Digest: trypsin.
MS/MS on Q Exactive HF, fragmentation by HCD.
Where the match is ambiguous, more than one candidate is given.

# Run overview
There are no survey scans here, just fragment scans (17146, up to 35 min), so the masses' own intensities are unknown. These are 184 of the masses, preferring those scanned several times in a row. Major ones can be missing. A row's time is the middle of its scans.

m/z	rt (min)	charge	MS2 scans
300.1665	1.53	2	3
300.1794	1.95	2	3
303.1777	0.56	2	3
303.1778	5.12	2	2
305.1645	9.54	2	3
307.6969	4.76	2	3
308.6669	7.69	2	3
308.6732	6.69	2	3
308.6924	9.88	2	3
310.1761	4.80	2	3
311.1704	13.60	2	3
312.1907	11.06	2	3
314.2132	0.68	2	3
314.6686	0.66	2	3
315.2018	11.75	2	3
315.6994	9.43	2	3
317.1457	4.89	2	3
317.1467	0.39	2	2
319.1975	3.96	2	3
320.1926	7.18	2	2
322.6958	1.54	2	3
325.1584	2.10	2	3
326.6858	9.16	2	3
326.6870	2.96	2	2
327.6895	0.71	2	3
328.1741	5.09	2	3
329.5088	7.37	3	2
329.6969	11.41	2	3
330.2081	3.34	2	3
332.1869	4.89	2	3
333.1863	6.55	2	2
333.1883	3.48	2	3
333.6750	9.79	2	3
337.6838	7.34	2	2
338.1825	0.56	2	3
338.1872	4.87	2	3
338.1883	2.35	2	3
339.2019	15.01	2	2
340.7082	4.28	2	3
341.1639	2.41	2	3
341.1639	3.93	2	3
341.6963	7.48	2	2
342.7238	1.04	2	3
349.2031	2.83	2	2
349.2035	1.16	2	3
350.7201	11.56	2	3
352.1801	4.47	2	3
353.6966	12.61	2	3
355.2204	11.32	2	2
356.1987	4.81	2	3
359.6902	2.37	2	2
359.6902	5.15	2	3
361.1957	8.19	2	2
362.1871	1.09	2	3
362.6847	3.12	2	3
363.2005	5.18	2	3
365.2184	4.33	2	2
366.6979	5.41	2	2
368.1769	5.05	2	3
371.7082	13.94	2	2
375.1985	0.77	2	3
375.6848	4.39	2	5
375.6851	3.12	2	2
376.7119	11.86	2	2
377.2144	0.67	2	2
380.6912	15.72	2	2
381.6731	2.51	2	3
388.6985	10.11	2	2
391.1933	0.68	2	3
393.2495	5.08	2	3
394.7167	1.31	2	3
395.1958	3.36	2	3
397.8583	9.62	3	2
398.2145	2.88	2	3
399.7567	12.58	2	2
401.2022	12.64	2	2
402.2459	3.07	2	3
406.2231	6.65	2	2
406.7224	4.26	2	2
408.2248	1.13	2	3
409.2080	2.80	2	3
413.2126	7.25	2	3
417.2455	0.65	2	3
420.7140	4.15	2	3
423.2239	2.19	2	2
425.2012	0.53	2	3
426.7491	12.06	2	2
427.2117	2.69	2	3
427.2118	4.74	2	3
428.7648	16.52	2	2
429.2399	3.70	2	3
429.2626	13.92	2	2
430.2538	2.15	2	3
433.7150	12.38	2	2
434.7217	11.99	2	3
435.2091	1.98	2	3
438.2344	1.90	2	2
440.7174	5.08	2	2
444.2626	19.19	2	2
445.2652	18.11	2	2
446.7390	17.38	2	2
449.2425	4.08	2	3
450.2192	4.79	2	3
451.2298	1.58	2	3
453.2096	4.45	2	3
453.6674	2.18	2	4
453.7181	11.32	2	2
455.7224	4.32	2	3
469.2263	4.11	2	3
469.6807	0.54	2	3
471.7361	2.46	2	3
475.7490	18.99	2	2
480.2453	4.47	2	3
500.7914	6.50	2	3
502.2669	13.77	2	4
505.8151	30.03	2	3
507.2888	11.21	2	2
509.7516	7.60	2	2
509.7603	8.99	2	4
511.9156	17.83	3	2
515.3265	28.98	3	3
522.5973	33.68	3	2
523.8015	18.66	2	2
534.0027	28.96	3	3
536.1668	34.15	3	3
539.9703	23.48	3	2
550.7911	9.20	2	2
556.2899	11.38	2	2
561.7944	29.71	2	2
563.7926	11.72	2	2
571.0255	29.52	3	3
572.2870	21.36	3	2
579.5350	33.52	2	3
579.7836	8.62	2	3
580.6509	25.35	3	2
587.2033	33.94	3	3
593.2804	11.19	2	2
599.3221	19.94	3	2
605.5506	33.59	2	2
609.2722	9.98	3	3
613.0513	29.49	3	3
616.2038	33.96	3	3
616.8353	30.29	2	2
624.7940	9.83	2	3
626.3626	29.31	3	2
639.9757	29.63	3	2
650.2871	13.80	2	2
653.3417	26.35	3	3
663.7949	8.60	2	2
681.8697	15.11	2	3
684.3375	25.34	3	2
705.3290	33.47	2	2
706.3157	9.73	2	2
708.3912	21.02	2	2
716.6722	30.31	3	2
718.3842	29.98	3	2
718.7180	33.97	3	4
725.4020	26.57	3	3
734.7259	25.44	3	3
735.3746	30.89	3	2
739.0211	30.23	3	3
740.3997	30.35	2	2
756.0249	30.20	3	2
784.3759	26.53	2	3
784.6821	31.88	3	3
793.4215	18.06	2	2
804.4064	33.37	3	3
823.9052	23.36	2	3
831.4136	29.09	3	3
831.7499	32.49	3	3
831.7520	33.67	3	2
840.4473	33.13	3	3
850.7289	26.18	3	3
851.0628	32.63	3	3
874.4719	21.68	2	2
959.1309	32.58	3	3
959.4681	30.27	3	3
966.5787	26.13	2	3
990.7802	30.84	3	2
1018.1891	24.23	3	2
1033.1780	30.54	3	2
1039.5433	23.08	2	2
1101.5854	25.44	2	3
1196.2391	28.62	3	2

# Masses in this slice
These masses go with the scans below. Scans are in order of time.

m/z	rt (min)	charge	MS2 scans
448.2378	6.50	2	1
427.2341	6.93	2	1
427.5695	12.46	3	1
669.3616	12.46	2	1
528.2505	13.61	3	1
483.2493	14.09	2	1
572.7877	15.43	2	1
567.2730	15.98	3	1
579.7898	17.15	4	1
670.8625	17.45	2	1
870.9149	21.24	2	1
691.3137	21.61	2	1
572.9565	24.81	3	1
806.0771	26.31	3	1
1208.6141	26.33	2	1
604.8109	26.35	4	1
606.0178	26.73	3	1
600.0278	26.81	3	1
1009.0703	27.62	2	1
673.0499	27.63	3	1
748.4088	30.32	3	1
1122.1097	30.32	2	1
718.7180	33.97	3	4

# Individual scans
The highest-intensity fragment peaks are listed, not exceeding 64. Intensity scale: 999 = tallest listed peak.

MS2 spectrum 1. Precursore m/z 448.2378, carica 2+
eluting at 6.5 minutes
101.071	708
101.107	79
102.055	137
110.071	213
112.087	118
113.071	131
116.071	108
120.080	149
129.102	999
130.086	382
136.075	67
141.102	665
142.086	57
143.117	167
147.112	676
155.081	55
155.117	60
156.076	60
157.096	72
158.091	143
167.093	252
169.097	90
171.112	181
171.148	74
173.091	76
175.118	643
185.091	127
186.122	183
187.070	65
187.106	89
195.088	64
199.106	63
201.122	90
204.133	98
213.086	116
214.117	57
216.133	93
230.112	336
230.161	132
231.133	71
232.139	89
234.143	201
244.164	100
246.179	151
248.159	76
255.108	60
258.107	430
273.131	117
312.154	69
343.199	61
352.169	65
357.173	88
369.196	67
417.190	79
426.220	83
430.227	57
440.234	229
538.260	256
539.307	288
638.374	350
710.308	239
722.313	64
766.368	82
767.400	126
Peptide: (+57.02)-AEVVAHGR - 70%
Marked peaks: {"y1 +R": 175.118, "y2 +G": 232.139, "y3 +H": 369.196, "y4 +A": 440.234, "y5 +V": 539.307, "y6 +V": 638.374, "b2 +(+57.02)-AE": 258.107, "b3 +V": 357.173, "y1-NH3": 158.091, "y3-NH3": 352.169, "a1": 101.071, "a2": 230.112, "Imm-E": 102.055, "Imm-H": 110.071, "Imm-R-NH3": 112.087}

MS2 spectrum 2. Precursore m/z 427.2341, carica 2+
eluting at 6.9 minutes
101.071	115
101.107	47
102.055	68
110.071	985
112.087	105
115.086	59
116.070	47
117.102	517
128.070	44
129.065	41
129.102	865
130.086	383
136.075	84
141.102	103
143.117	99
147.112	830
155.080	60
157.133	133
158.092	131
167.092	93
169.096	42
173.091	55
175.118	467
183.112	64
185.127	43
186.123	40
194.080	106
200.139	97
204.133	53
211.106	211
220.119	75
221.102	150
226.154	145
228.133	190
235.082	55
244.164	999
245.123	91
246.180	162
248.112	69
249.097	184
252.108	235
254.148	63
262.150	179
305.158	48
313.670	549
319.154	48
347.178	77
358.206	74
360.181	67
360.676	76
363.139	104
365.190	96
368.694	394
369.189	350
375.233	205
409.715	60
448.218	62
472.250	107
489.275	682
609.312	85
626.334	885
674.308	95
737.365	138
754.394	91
Peptide: VQHNLSR - 99%
Marked peaks: {"y1 +R": 175.118, "y2 +S": 262.150, "y3 +L": 375.233, "y4 +N": 489.275, "y5 +H": 626.334, "y5++": 313.670, "y6 +Q": 754.394, "b2 +VQ": 228.133, "b3 +H": 365.190, "y1-NH3": 158.092, "y2-NH3": 245.123, "y3-NH3": 358.206, "y4-NH3": 472.250, "y5-NH3": 609.312, "y5-NH3++": 305.158, "y6-NH3": 737.365, "y6-H2O++": 368.694, "y6-NH3++": 369.189, "b2-NH3": 211.106, "b3-H2O": 347.178, "a2": 200.139, "internal HN": 252.108, "Imm-Q": 101.071, "Imm-H": 110.071, "Imm-R-NH3": 112.087}

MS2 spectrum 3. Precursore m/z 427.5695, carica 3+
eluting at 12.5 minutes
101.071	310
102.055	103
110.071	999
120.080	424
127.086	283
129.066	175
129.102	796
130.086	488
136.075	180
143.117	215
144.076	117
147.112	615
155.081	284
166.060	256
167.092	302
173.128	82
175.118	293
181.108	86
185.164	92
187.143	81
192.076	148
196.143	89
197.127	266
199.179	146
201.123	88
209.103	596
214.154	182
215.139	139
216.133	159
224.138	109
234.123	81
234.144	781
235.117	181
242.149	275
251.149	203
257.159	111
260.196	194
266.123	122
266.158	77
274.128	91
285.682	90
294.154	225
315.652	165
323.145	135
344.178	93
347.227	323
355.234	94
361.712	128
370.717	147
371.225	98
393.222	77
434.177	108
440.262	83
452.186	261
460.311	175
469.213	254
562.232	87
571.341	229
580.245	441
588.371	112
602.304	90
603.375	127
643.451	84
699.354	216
Peptide: AHGGEQIQIISK - 99%
Marked peaks: {"y1 +K": 147.112, "y2 +S": 234.144, "y3 +I": 347.227, "y4 +I": 460.311, "y5 +Q": 588.371, "b2 +AH": 209.103, "b3 +G": 266.123, "b4 +G": 323.145, "b5 +E": 452.186, "b6 +Q": 580.245, "y1-H2O": 129.102, "y1-NH3": 130.086, "y2-H2O": 216.133, "y5-NH3": 571.341, "y5-H2O++": 285.682, "b5-H2O": 434.177, "b6-H2O": 562.232, "a2": 181.108, "internal IS-CO": 173.128, "internal IS": 201.123, "internal QI-CO": 214.154, "internal QI": 242.149, "internal IQI": 355.234, "Imm-Q": 101.071, "Imm-E": 102.055, "Imm-H": 110.071}

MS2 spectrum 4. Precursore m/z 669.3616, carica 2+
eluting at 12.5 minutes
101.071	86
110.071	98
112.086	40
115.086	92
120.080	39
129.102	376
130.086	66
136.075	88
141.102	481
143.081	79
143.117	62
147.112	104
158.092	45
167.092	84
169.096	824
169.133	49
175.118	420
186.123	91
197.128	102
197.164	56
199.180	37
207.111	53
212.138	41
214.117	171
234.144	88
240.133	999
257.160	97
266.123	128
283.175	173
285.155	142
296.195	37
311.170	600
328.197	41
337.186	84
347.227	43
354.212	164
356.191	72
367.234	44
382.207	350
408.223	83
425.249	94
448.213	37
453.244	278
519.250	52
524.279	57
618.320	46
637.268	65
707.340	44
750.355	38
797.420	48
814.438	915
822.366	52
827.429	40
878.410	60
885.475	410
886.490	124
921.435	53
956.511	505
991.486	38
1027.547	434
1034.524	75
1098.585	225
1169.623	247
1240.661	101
Peptide: AH(+57.02)GGEQIQIISK - 30%; or (+57.02)-AHGGEQIQIISK - 5%
Marked peaks for the first candidate: {"y1 +K": 147.112, "y2 +S": 234.144, "y3 +I": 347.227, "b2 +AH(+57.02)": 266.123, "b6": 637.268, "b7 +I": 750.355, "b8 +Q": 878.410, "b9 +I": 991.486, "y1-H2O": 129.102, "y1-NH3": 130.086, "Imm-Q": 101.071, "Imm-H": 110.071}

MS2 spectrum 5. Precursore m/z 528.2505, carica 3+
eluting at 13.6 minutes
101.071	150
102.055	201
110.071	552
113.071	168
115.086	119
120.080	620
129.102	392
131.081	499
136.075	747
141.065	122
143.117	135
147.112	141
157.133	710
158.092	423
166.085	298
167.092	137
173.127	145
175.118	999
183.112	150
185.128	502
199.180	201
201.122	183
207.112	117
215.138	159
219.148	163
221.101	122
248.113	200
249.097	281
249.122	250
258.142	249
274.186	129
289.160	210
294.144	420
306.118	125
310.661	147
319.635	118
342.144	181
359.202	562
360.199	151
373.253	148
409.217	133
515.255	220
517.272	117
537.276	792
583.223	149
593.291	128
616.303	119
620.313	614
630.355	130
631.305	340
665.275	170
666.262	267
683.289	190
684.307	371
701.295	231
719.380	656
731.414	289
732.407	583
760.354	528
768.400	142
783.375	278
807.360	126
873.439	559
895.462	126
Peptide: QHGYNTVVM(+15.99)GASFR - 90%
Marked peaks: {"y1 +R": 175.118, "y3 +SF": 409.217, "y5 +GA": 537.276, "y6 +M(+15.99)": 684.307, "y7 +V": 783.375, "b6": 701.295, "y1-NH3": 158.092, "y6-CH4SO": 620.313, "y7-CH4SO": 719.380, "b2-H2O": 248.113, "b2-NH3": 249.097, "b3-NH3": 306.118, "b5-NH3": 583.223, "b6-H2O": 683.289, "b6-H2O++": 342.144, "a1": 101.071, "Imm-H": 110.071, "Imm-F": 120.080, "Imm-Y": 136.075}

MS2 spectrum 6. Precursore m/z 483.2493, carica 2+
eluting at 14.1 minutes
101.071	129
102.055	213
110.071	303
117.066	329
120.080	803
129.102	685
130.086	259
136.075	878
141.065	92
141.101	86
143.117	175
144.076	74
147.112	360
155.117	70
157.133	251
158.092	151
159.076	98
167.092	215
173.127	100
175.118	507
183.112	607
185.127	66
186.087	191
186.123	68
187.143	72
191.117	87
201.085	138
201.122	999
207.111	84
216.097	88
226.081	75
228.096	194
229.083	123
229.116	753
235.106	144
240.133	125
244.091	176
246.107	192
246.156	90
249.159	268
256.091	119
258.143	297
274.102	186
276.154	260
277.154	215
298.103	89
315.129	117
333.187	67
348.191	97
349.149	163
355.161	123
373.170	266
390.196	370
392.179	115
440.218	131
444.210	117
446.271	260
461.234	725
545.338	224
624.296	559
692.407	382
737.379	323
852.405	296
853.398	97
Peptide: LDLYANEK - 99%
Marked peaks: {"y1 +K": 147.112, "y2 +E": 276.154, "y3 +N": 390.196, "y4 +A": 461.234, "y5 +Y": 624.296, "y6 +L": 737.379, "y7 +D": 852.405, "b2 +LD": 229.116, "y1-H2O": 129.102, "y1-NH3": 130.086, "y2-H2O": 258.143, "y3-NH3": 373.170, "y4-NH3": 444.210, "a2": 201.122, "internal AN-CO": 158.092, "internal AN": 186.087, "internal YA-CO": 207.111, "internal NE-CO": 216.097, "internal NE-H2O": 226.081, "internal YA": 235.106, "internal NE": 244.091, "internal LY-CO": 249.159, "internal LY": 277.154, "internal ANE": 315.129, "internal LYA": 348.191, "internal YAN": 349.149, "internal DLY": 392.179, "Imm-E": 102.055, "Imm-Y": 136.075}

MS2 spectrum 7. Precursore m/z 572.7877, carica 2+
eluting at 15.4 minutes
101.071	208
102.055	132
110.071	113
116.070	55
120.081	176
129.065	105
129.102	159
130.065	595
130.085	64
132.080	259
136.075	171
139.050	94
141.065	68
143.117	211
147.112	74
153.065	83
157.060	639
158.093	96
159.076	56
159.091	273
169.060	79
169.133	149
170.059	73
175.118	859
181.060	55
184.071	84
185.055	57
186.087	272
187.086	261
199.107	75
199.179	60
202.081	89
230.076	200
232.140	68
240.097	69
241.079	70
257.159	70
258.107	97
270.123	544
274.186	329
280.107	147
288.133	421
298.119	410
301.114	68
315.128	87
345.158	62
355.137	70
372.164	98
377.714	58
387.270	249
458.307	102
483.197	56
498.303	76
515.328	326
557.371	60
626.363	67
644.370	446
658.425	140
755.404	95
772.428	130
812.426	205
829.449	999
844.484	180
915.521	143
Peptide: EWGQEQLVR - 99%
Marked peaks: {"y1 +R": 175.118, "y2 +V": 274.186, "y3 +L": 387.270, "y4 +Q": 515.328, "y5 +E": 644.370, "y6 +Q": 772.428, "y7 +G": 829.449, "y1-NH3": 158.093, "y2-NH3": 257.159, "y4-NH3": 498.303, "y5-H2O": 626.363, "y6-NH3": 755.404, "y6-H2O++": 377.714, "y7-NH3": 812.426, "b2-H2O": 298.119, "b3-H2O": 355.137, "b4-H2O": 483.197, "a1": 102.055, "a2": 288.133, "a3": 345.158, "internal GQ": 186.087, "internal QE-H2O": 240.097, "internal QE": 258.107, "internal GQE": 315.128, "internal WGQ": 372.164, "Imm-Q": 101.071, "Imm-W": 159.091}

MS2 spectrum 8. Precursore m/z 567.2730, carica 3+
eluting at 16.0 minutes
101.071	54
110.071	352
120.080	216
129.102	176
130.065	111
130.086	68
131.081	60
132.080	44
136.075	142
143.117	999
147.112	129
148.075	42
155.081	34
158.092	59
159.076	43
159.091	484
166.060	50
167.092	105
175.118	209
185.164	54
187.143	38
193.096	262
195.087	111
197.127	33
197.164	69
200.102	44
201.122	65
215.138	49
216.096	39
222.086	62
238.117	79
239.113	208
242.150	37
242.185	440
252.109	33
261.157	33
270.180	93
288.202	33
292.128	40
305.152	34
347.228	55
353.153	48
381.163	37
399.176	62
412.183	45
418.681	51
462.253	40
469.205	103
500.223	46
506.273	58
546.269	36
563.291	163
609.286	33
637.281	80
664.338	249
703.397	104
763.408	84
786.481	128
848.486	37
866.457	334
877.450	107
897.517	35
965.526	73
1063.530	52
Peptide: THNFHWNVTGPSFR - 99%
Marked peaks: {"y1 +R": 175.118, "y4 +PSF": 506.273, "y5 +G": 563.291, "y6 +T": 664.338, "y7 +V": 763.408, "y8 +N": 877.450, "y9 +W": 1063.530, "b2 +TH": 239.113, "b3 +N": 353.153, "b4 +F": 500.223, "b5 +H": 637.281, "b6++ +W": 412.183, "b7++ +N": 469.205, "y1-NH3": 158.092, "y5-NH3": 546.269, "a5": 609.286, "internal HNF": 399.176, "Imm-H": 110.071, "Imm-F": 120.080, "Imm-W": 159.091}

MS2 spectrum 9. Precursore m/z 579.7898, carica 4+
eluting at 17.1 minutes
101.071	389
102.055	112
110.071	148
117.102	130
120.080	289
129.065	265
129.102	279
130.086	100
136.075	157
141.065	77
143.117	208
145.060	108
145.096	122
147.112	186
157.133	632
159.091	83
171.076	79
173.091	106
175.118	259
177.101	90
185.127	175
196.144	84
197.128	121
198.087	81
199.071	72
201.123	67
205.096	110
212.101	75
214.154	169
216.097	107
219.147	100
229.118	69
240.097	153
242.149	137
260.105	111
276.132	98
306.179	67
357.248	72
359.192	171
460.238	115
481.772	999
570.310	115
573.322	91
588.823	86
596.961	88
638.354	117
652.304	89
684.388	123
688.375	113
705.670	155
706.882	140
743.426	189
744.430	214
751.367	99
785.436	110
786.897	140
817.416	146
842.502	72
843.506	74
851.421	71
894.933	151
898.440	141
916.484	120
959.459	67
Peptide: ALQSGASEC(+57.02)HVVDLREEFIR - 90%
Marked peaks: {"y1 +R": 175.118, "y7++": 481.772, "y9++ +VD": 588.823, "y10++ +V": 638.354, "y11++ +H": 706.882, "y12++ +C(+57.02)": 786.897, "y13++ +E": 851.421, "y14++ +S": 894.933, "y14+++": 596.961, "b2 +AL": 185.127, "a2": 157.133, "internal SGA-H2O": 198.087, "internal SGA": 216.097, "Imm-Q": 101.071, "Imm-E": 102.055, "Imm-H": 110.071, "Imm-F": 120.080}

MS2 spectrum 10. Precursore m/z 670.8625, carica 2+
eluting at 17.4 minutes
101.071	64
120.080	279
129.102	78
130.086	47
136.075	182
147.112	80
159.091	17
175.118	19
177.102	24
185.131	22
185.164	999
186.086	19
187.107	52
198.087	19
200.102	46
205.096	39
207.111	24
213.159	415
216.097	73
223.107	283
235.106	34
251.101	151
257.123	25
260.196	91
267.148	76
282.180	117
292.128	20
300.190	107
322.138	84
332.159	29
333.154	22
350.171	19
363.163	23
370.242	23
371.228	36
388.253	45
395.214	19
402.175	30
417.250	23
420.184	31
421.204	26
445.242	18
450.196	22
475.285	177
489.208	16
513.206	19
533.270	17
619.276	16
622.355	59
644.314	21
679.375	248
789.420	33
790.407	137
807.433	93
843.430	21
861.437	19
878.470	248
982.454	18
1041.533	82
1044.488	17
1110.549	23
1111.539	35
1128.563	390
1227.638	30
Peptide: IVSYAQGFSQLK - 99%
Marked peaks: {"y1 +K": 147.112, "y2 +L": 260.196, "y3 +Q": 388.253, "y4 +S": 475.285, "y5 +F": 622.355, "y6 +G": 679.375, "y7 +Q": 807.433, "y8 +A": 878.470, "y9 +Y": 1041.533, "y10 +S": 1128.563, "y11 +V": 1227.638, "b2 +IV": 213.159, "b3 +S": 300.190, "y1-H2O": 129.102, "y1-NH3": 130.086, "y3-H2O": 370.242, "y3-NH3": 371.228, "y7-H2O": 789.420, "y7-NH3": 790.407, "y7-H2O++": 395.214, "y8-NH3": 861.437, "y10-H2O": 1110.549, "y10-NH3": 1111.539, "b3-H2O": 282.180, "b4-H2O": 445.242, "a2": 185.164, "internal GF-CO": 177.102, "internal QG": 186.086, "internal VS": 187.107, "internal SQ-H2O": 198.087, "internal AQ": 200.102, "internal GF": 205.096, "internal YA-CO": 207.111, "internal SQ": 216.097, "internal SY-CO": 223.107, "internal YA": 235.106, "internal SY": 251.101, "internal AQG": 257.123, "internal GFS": 292.128, "internal SYA": 322.138, "internal VSY-H2O": 332.159, "internal QGF": 333.154, "internal VSY": 350.171, "internal YAQ": 363.163, "internal YAQG": 420.184, "internal VSYA": 421.204, "internal SYAQ": 450.196, "Imm-Q": 101.071, "Imm-F": 120.080, "Imm-Y": 136.075}

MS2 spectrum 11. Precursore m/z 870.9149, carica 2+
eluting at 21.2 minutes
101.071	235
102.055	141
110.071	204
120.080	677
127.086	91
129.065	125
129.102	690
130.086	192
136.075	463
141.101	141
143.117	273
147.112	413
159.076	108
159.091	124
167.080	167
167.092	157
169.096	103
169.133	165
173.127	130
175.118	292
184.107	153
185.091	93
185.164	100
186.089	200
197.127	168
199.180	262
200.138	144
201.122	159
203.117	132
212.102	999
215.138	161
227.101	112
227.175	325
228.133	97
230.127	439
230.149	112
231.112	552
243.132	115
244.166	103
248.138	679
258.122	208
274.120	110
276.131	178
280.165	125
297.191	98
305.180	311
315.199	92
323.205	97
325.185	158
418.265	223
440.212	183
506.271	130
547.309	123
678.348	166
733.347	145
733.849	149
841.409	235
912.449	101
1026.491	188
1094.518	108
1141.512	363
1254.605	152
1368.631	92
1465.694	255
Peptide: QFPNIDNAYMELGTK - 99%
Marked peaks: {"y1 +K": 147.112, "y3 +GT": 305.180, "y4 +L": 418.265, "y5 +E": 547.309, "y6 +M": 678.348, "y7 +Y": 841.409, "y8 +A": 912.449, "y9 +N": 1026.491, "y10 +D": 1141.512, "y11 +I": 1254.605, "y12 +N": 1368.631, "y13 +P": 1465.694, "y13++": 733.347, "b2 +QF": 276.131, "y1-H2O": 129.102, "y1-NH3": 130.086, "y2-H2O": 230.149, "b2-H2O": 258.122, "a1": 101.071, "a2": 248.138, "internal PNI": 325.185, "internal PNID": 440.212, "Imm-E": 102.055, "Imm-F": 120.080, "Imm-Y": 136.075, "y13++ 13C": 733.849}

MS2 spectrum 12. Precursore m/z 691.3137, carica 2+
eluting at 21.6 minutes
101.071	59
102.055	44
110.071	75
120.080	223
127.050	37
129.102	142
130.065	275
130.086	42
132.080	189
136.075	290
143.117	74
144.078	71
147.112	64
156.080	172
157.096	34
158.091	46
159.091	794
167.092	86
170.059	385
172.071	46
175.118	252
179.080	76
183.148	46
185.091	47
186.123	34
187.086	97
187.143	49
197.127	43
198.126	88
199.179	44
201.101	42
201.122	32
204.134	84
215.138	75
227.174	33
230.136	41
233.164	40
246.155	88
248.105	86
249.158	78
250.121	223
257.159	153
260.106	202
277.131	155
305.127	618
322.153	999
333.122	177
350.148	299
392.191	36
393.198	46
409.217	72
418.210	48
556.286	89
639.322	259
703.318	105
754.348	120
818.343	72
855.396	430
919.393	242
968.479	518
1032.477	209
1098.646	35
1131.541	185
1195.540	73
Peptide: WYITDM(+15.99)FYAR - 99%
Marked peaks: {"y1 +R": 175.118, "y2 +A": 246.155, "y3 +Y": 409.217, "y4 +F": 556.286, "y5 +M(+15.99)": 703.318, "y6 +D": 818.343, "y7 +T": 919.393, "y8 +I": 1032.477, "y9 +Y": 1195.540, "b2 +WY": 350.148, "y1-NH3": 158.091, "y3-NH3": 392.191, "y5-CH4SO": 639.322, "y6-CH4SO": 754.348, "y7-CH4SO": 855.396, "y8-CH4SO": 968.479, "y9-CH4SO": 1131.541, "a2": 322.153, "Imm-F": 120.080, "Imm-Y": 136.075, "Imm-W": 159.091}

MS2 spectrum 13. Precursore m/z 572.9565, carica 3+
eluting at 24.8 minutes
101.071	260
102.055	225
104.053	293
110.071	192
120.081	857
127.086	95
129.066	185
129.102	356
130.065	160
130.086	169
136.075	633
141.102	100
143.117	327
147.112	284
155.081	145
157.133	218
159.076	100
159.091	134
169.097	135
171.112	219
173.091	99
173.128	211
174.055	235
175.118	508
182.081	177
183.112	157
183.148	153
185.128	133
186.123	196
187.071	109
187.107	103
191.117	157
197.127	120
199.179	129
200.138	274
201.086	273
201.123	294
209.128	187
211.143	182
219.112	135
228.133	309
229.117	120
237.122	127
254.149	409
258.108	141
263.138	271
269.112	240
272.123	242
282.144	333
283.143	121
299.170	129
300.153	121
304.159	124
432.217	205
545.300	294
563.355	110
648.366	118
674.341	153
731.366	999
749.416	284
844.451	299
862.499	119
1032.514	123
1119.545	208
Peptide: GAVAEAVSGMLGELQER - 99%
Marked peaks: {"y1 +R": 175.118, "y2 +E": 304.159, "y3 +Q": 432.217, "y4 +L": 545.300, "y5 +E": 674.341, "y6 +G": 731.366, "y7 +L": 844.451, "y9 +GM": 1032.514, "y10 +S": 1119.545, "b2 +GA": 129.066, "b3 +V": 228.133, "b4 +A": 299.170, "a2": 101.071, "a3": 200.138, "internal AEA": 272.123, "internal VAE-H2O": 282.144, "internal VAE": 300.153, "Imm-E": 102.055, "Imm-M": 104.053}

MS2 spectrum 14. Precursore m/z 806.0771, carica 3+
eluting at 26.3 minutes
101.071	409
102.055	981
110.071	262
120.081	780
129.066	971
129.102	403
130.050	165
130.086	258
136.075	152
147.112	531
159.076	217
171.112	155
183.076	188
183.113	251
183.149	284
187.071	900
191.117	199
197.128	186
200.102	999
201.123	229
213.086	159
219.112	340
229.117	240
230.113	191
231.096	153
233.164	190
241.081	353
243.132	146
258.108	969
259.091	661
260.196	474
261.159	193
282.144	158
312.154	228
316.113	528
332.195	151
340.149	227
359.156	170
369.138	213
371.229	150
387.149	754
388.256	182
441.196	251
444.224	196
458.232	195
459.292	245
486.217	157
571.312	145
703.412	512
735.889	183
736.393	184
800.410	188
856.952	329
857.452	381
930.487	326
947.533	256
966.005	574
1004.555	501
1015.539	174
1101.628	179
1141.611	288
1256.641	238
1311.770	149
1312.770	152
Peptide: AGEEVAFLETIDHGPFPFAQLK - 99%
Marked peaks: {"y1 +K": 147.112, "y2 +L": 260.196, "y3 +Q": 388.256, "y4 +A": 459.292, "y6 +PF": 703.412, "y8 +PF": 947.533, "y9 +G": 1004.555, "y10 +H": 1141.611, "y10++": 571.312, "y11 +D": 1256.641, "y13++ +TI": 735.889, "y14++ +E": 800.410, "y15++ +L": 856.952, "y16++ +F": 930.487, "y17++ +A": 966.005, "y18++ +V": 1015.539, "b2 +AG": 129.066, "b3 +E": 258.108, "b4 +E": 387.149, "b5 +V": 486.217, "y1-H2O": 129.102, "y1-NH3": 130.086, "y3-NH3": 371.229, "b4-H2O": 369.138, "a2": 101.071, "a3": 230.113, "a4": 359.156, "internal GE-CO": 159.076, "internal VA": 171.112, "internal GE": 187.071, "internal AF-CO": 191.117, "internal AQ": 200.102, "internal EV-CO": 201.123, "internal ET-H2O": 213.086, "internal AF": 219.112, "internal EV": 229.117, "internal ET": 231.096, "internal FL-CO": 233.164, "internal EE-H2O": 241.081, "internal LE": 243.132, "internal EE": 259.091, "internal FL": 261.159, "internal GEE": 316.113, "internal AFL": 332.195, "internal PFAQ": 444.224, "Imm-E": 102.055, "Imm-H": 110.071, "Imm-F": 120.081, "y13++ 13C": 736.393, "y15++ 13C": 857.452}

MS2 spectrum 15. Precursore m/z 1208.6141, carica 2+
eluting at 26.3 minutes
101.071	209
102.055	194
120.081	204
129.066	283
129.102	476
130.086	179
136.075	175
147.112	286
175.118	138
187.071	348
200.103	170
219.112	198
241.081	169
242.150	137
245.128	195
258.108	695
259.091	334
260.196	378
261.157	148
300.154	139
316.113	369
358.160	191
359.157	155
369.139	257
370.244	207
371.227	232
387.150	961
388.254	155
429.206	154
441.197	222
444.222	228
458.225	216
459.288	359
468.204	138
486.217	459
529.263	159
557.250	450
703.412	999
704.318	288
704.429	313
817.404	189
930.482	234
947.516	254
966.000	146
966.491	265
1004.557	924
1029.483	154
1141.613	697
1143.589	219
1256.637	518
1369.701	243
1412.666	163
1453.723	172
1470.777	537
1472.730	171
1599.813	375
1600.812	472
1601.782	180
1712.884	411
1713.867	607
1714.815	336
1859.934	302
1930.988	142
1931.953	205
Same neutral mass as scan 14, at another charge and at about the same time. The peaks in common include scan 14's y3, y4, y6, y9, y10, y11, y16++ and y17++.
Peptide: AGEEVAFLETIDHGPFPFAQLK - 99%
Marked peaks: {"y1 +K": 147.112, "y2 +L": 260.196, "y3 +Q": 388.254, "y4 +A": 459.288, "y6 +PF": 703.412, "y9 +GPF": 1004.557, "y10 +H": 1141.613, "y11 +D": 1256.637, "y12 +I": 1369.701, "y13 +T": 1470.777, "y14 +E": 1599.813, "y15 +L": 1712.884, "y16 +F": 1859.934, "y16++": 930.482, "y17 +A": 1930.988, "y17++": 966.000, "b2 +AG": 129.066, "b3 +E": 258.108, "b4 +E": 387.150, "b5 +V": 486.217, "b6 +A": 557.250, "b7 +F": 704.318, "b8 +L": 817.404, "b13": 1412.666, "y1-H2O": 129.102, "y1-NH3": 130.086, "y3-H2O": 370.244, "y3-NH3": 371.227, "y13-NH3": 1453.723, "b4-H2O": 369.139, "b5-H2O": 468.204, "b10-H2O": 1029.483, "a2": 101.071, "a4": 359.157, "a5": 458.225, "a6": 529.263, "internal GE": 187.071, "internal AQ": 200.103, "internal AF": 219.112, "internal EE-H2O": 241.081, "internal QL": 242.150, "internal PF": 245.128, "internal EE": 259.091, "internal FL": 261.157, "internal EVA": 300.154, "internal GEE": 316.113, "internal EEV": 358.160, "internal PFAQ": 444.222, "Imm-E": 102.055, "Imm-F": 120.081, "y14 13C": 1600.812}

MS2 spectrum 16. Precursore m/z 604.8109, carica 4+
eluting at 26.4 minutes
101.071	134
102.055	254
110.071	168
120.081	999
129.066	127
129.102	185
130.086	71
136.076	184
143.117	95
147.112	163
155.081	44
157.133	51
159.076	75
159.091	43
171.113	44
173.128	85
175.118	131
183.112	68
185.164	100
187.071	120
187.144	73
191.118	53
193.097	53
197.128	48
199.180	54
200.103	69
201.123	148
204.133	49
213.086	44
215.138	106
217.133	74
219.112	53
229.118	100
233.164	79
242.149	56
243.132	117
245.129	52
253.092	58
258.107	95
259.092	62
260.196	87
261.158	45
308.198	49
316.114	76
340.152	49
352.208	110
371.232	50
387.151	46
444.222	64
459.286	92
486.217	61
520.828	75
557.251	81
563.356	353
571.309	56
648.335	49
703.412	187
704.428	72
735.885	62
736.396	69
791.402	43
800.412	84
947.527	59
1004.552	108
The same neutral mass as scan 15, at another charge and at about the same time. Shared peaks include scan 15's b4, b5, b6, y1, y2, y4, y6 and y9.
Peptide: AGEEVAFLETIDHGPFPFAQLK - 99%
Marked peaks: {"y1 +K": 147.112, "y2 +L": 260.196, "y4 +AQ": 459.286, "y6 +PF": 703.412, "y6++": 352.208, "y8 +PF": 947.527, "y9 +G": 1004.552, "y10++ +H": 571.309, "y13++ +TID": 735.885, "y14++ +E": 800.412, "b2 +AG": 129.066, "b3 +E": 258.107, "b4 +E": 387.151, "b5 +V": 486.217, "b6 +A": 557.251, "y1-H2O": 129.102, "y1-NH3": 130.086, "y3-NH3": 371.232, "y14-H2O++": 791.402, "a2": 101.071, "internal VA-CO": 143.117, "internal GP": 155.081, "internal GE-CO": 159.076, "internal VA": 171.113, "internal GE": 187.071, "internal TI-CO": 187.144, "internal AF-CO": 191.118, "internal TI-H2O": 197.128, "internal AQ": 200.103, "internal EV-CO": 201.123, "internal TI": 215.138, "internal PF-CO": 217.133, "internal AF": 219.112, "internal EV": 229.118, "internal FL-CO": 233.164, "internal QL": 242.149, "internal LE": 243.132, "internal PF": 245.129, "internal DH": 253.092, "internal EE": 259.092, "internal FL": 261.158, "internal GEE": 316.114, "internal PFAQ": 444.222, "Imm-E": 102.055, "Imm-H": 110.071, "Imm-F": 120.081}

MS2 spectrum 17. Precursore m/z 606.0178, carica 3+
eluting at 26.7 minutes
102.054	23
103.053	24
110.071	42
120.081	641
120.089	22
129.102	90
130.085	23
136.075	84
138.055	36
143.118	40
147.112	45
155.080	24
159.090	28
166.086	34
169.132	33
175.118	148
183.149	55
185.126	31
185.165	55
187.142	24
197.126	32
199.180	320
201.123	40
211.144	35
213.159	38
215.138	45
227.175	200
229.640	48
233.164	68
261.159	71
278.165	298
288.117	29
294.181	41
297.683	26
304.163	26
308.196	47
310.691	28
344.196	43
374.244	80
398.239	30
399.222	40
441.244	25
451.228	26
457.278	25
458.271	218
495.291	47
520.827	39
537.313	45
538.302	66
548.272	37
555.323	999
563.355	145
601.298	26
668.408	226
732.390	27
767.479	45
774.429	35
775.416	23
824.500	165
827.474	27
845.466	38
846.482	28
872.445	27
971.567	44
Peptide: IIFLTADAFGVLPPVSR - 99%
Marked peaks: {"y1 +R": 175.118, "y4 +PVS": 458.271, "y4++": 229.640, "y5 +P": 555.323, "y5++": 278.165, "y6 +L": 668.408, "y7 +V": 767.479, "y8 +G": 824.500, "y9 +F": 971.567, "b2 +II": 227.175, "b3 +F": 374.244, "b8": 845.466, "y3-NH3": 344.196, "y4-NH3": 441.244, "y5-H2O": 537.313, "y5-NH3": 538.302, "a2": 199.180, "internal PV-CO": 169.132, "internal LP-CO": 183.149, "internal VL-CO": 185.165, "internal LT-CO": 187.142, "internal PV": 197.126, "internal LP": 211.144, "internal VL": 213.159, "internal LT": 215.138, "internal IF-CO": 233.164, "internal IF": 261.159, "internal TAD": 288.117, "internal PPV": 294.181, "internal FGV": 304.163, "internal LPP": 308.196, "Imm-F": 120.081}

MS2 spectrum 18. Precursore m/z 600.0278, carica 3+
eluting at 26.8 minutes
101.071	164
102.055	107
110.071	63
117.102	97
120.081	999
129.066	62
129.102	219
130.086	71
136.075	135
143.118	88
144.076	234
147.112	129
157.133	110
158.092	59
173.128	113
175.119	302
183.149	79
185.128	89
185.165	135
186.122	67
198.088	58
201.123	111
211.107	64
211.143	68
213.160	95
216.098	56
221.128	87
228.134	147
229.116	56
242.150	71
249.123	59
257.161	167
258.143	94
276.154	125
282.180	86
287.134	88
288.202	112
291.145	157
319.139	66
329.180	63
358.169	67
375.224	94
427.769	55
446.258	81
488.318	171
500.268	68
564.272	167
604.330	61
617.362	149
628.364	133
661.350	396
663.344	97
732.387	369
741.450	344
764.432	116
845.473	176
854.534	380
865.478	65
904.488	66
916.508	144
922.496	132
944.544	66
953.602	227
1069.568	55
Peptide: KISLADLIVLAGSAAVEK - 99%
Marked peaks: {"y1 +K": 147.112, "y2 +E": 276.154, "y3 +V": 375.224, "y4 +A": 446.258, "y6 +SA": 604.330, "y7 +G": 661.350, "y8 +A": 732.387, "y9 +L": 845.473, "y10 +V": 944.544, "b6": 628.364, "b7 +L": 741.450, "b8 +I": 854.534, "b8++": 427.769, "b9 +V": 953.602, "y1-H2O": 129.102, "y1-NH3": 130.086, "y2-H2O": 258.143, "y5-NH3": 500.268, "internal AGS-H2O": 198.088, "internal AGS": 216.098, "internal LAG": 242.150, "internal AGSA": 287.134, "internal LAGS": 329.180, "Imm-E": 102.055}

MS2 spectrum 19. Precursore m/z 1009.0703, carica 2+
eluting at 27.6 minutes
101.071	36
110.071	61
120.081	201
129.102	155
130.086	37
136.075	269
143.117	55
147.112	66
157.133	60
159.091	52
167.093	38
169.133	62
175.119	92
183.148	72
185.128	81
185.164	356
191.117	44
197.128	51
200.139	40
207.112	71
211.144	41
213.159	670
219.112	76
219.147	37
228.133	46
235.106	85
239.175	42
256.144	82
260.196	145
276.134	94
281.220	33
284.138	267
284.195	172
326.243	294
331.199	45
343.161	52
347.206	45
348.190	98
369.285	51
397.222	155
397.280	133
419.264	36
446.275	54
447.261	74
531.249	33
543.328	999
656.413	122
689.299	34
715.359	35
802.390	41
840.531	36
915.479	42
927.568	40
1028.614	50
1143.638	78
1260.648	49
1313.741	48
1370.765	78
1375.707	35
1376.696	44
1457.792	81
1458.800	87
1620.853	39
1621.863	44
Peptide: IVLAYSGGLDTSAIIPWLK - 99%
Marked peaks: {"y1 +K": 147.112, "y2 +L": 260.196, "y3 +W": 446.275, "y4 +P": 543.328, "y5 +I": 656.413, "y7 +AI": 840.531, "y8 +S": 927.568, "y9 +T": 1028.614, "y10 +D": 1143.638, "y12 +GL": 1313.741, "y13 +G": 1370.765, "y14 +S": 1457.792, "y15 +Y": 1620.853, "b2 +IV": 213.159, "b3 +L": 326.243, "b4 +A": 397.280, "y1-H2O": 129.102, "y1-NH3": 130.086, "a2": 185.164, "a4": 369.285, "internal LA-CO": 157.133, "internal IP-CO": 183.148, "internal LA": 185.128, "internal AY-CO": 207.112, "internal IP": 211.144, "internal GGL": 228.133, "internal AY": 235.106, "internal PW-CO": 256.144, "internal PW": 284.138, "internal VLA": 284.195, "internal GGLD": 343.161, "internal LAY": 348.190, "internal IPW": 397.222, "internal VLAY": 447.261, "Imm-Y": 136.075, "Imm-W": 159.091, "y14 13C": 1458.800, "y15 13C": 1621.863}

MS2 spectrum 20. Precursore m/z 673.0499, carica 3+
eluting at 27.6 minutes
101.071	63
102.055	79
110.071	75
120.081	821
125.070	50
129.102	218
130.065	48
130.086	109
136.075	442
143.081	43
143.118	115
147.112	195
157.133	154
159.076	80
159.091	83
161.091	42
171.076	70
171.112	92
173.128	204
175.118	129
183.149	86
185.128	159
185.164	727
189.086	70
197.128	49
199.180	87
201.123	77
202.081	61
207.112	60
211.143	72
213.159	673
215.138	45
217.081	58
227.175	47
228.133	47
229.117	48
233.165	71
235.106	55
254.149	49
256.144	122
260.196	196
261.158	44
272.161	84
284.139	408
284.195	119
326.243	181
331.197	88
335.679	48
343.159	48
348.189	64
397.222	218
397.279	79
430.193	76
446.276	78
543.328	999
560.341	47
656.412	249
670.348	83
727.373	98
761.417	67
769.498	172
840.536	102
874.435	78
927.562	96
Same neutral mass as scan 19, at another charge and at about the same time. The peaks in common include scan 19's b4, y1, y2, y3, y4, y5, y7 and y8.
Peptide: IVLAYSGGLDTSAIIPWLK - 99%
Marked peaks: {"y1 +K": 147.112, "y2 +L": 260.196, "y3 +W": 446.276, "y4 +P": 543.328, "y5 +I": 656.412, "y6 +I": 769.498, "y7 +A": 840.536, "y8 +S": 927.562, "b2 +IV": 213.159, "b3 +L": 326.243, "b4 +A": 397.279, "b5 +Y": 560.341, "b8 +SGG": 761.417, "y1-H2O": 129.102, "y1-NH3": 130.086, "a2": 185.164, "internal GL-CO": 143.118, "internal LA-CO": 157.133, "internal SA": 159.076, "internal TS-CO": 161.091, "internal TS-H2O": 171.076, "internal GL": 171.112, "internal IP-CO": 183.149, "internal LA": 185.128, "internal TS": 189.086, "internal II-CO": 199.180, "internal LD-CO": 201.123, "internal SGG": 202.081, "internal AY-CO": 207.112, "internal IP": 211.143, "internal DT": 217.081, "internal II": 227.175, "internal GGL": 228.133, "internal LD": 229.117, "internal AY": 235.106, "internal SAI-H2O": 254.149, "internal PW-CO": 256.144, "internal SAI": 272.161, "internal PW": 284.139, "internal VLA": 284.195, "internal GGLD": 343.159, "internal LAY": 348.189, "internal IPW": 397.222, "Imm-Y": 136.075, "Imm-W": 159.091}

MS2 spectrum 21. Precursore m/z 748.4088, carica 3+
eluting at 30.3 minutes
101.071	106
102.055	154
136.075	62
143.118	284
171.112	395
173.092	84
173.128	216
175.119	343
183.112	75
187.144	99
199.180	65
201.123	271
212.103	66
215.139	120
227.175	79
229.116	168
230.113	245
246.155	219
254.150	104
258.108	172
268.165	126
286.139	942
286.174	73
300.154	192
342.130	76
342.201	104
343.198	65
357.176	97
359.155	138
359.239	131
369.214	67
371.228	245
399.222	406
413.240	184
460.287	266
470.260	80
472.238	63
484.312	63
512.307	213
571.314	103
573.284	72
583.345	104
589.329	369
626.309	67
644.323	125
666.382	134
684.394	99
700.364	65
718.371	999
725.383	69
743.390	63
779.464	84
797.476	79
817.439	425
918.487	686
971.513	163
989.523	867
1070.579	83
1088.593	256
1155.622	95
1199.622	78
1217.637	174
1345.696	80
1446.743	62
Peptide: VADLIATLTQEVATVEETLAR - 99%
Marked peaks: {"y1 +R": 175.119, "y2 +A": 246.155, "y3 +L": 359.239, "y4 +T": 460.287, "y5 +E": 589.329, "y6 +E": 718.371, "y7 +V": 817.439, "y8 +T": 918.487, "y9 +A": 989.523, "y10 +V": 1088.593, "y11 +E": 1217.637, "y12 +Q": 1345.696, "y13 +T": 1446.743, "b2 +VA": 171.112, "b3 +D": 286.139, "b4 +L": 399.222, "b5 +I": 512.307, "b6 +A": 583.345, "b7 +T": 684.394, "b8 +L": 797.476, "b11 +TQE": 1155.622, "y5-H2O": 571.314, "y6-H2O": 700.364, "y9-H2O": 971.513, "y10-H2O": 1070.579, "y11-H2O": 1199.622, "b7-H2O": 666.382, "b8-H2O": 779.464, "a2": 143.118, "a4": 371.228, "a5": 484.312, "internal AT": 173.092, "internal TV-CO": 173.128, "internal TV-H2O": 183.112, "internal TL-CO": 187.144, "internal LI-CO": 199.180, "internal TV": 201.123, "internal TQ-H2O": 212.103, "internal TL": 215.139, "internal LI": 227.175, "internal DL": 229.116, "internal TQ": 230.113, "internal QE": 258.108, "internal IAT-H2O": 268.165, "internal IAT": 286.174, "internal ADL": 300.154, "internal DLI": 342.201, "internal LTQ": 343.198, "internal QEV": 357.176, "internal TQE": 359.155, "internal ADLI": 413.240, "internal LTQE": 472.238, "Imm-Q": 101.071, "Imm-E": 102.055}

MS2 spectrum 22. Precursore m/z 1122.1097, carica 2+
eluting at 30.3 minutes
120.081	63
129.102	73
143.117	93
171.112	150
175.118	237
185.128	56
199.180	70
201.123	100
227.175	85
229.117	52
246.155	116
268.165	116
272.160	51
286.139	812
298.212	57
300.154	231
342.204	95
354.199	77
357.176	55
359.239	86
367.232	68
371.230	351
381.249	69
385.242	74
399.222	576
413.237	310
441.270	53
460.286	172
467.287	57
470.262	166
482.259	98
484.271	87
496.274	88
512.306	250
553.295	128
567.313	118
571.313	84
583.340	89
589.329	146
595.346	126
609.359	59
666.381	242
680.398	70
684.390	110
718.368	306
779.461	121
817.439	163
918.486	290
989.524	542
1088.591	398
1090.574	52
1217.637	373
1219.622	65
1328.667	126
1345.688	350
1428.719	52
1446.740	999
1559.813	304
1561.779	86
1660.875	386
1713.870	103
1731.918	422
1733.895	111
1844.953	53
The same neutral mass as scan 21, at another charge and at about the same time. Recurring here: scan 21's y6, y7, y8, y9, y10, y11, y12 and y13.
Peptide: VADLIATLTQEVATVEETLAR - 99%
Marked peaks: {"y1 +R": 175.118, "y2 +A": 246.155, "y3 +L": 359.239, "y4 +T": 460.286, "y5 +E": 589.329, "y6 +E": 718.368, "y7 +V": 817.439, "y8 +T": 918.486, "y9 +A": 989.524, "y10 +V": 1088.591, "y11 +E": 1217.637, "y12 +Q": 1345.688, "y13 +T": 1446.740, "y14 +L": 1559.813, "y15 +T": 1660.875, "y16 +A": 1731.918, "b2 +VA": 171.112, "b3 +D": 286.139, "b4 +L": 399.222, "b5 +I": 512.306, "b6 +A": 583.340, "b7 +T": 684.390, "y5-H2O": 571.313, "y12-NH3": 1328.667, "y13-H2O": 1428.719, "b7-H2O": 666.381, "b8-H2O": 779.461, "a2": 143.117, "a4": 371.230, "internal IA": 185.128, "internal LI-CO": 199.180, "internal TV": 201.123, "internal LI": 227.175, "internal DL": 229.117, "internal VAT": 272.160, "internal LIA": 298.212, "internal ADL": 300.154, "internal DLI": 342.204, "internal QEV": 357.176, "internal ADLI": 413.237}

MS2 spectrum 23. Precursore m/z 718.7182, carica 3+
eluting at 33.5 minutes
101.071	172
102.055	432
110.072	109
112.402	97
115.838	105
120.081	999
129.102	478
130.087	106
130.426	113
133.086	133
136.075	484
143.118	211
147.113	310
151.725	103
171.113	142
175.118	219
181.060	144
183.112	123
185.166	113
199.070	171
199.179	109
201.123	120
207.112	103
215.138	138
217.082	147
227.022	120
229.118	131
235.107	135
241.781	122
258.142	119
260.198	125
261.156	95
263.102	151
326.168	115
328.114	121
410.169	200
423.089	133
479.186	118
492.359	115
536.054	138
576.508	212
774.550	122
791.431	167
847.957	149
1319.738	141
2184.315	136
Peptide: not identified

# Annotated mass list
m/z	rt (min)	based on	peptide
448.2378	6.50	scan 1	(+57.02)-AEVVAHGR (uncertain)
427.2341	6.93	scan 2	VQHNLSR
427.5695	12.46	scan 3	AHGGEQIQIISK
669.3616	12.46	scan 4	AH(+57.02)GGEQIQIISK (only a guess)
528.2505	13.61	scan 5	QHGYNTVVM(+15.99)GASFR
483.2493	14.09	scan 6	LDLYANEK
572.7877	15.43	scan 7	EWGQEQLVR
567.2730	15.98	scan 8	THNFHWNVTGPSFR
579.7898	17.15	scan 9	ALQSGASEC(+57.02)HVVDLREEFIR
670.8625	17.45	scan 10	IVSYAQGFSQLK
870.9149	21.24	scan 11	QFPNIDNAYMELGTK
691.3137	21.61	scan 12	WYITDM(+15.99)FYAR
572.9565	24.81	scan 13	GAVAEAVSGMLGELQER
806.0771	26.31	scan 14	AGEEVAFLETIDHGPFPFAQLK
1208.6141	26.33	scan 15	AGEEVAFLETIDHGPFPFAQLK
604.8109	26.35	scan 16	AGEEVAFLETIDHGPFPFAQLK
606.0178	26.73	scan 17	IIFLTADAFGVLPPVSR
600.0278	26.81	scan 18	KISLADLIVLAGSAAVEK
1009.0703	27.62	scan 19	IVLAYSGGLDTSAIIPWLK
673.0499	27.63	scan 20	IVLAYSGGLDTSAIIPWLK
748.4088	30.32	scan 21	VADLIATLTQEVATVEETLAR
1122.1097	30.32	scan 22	VADLIATLTQEVATVEETLAR
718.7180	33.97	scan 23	unknown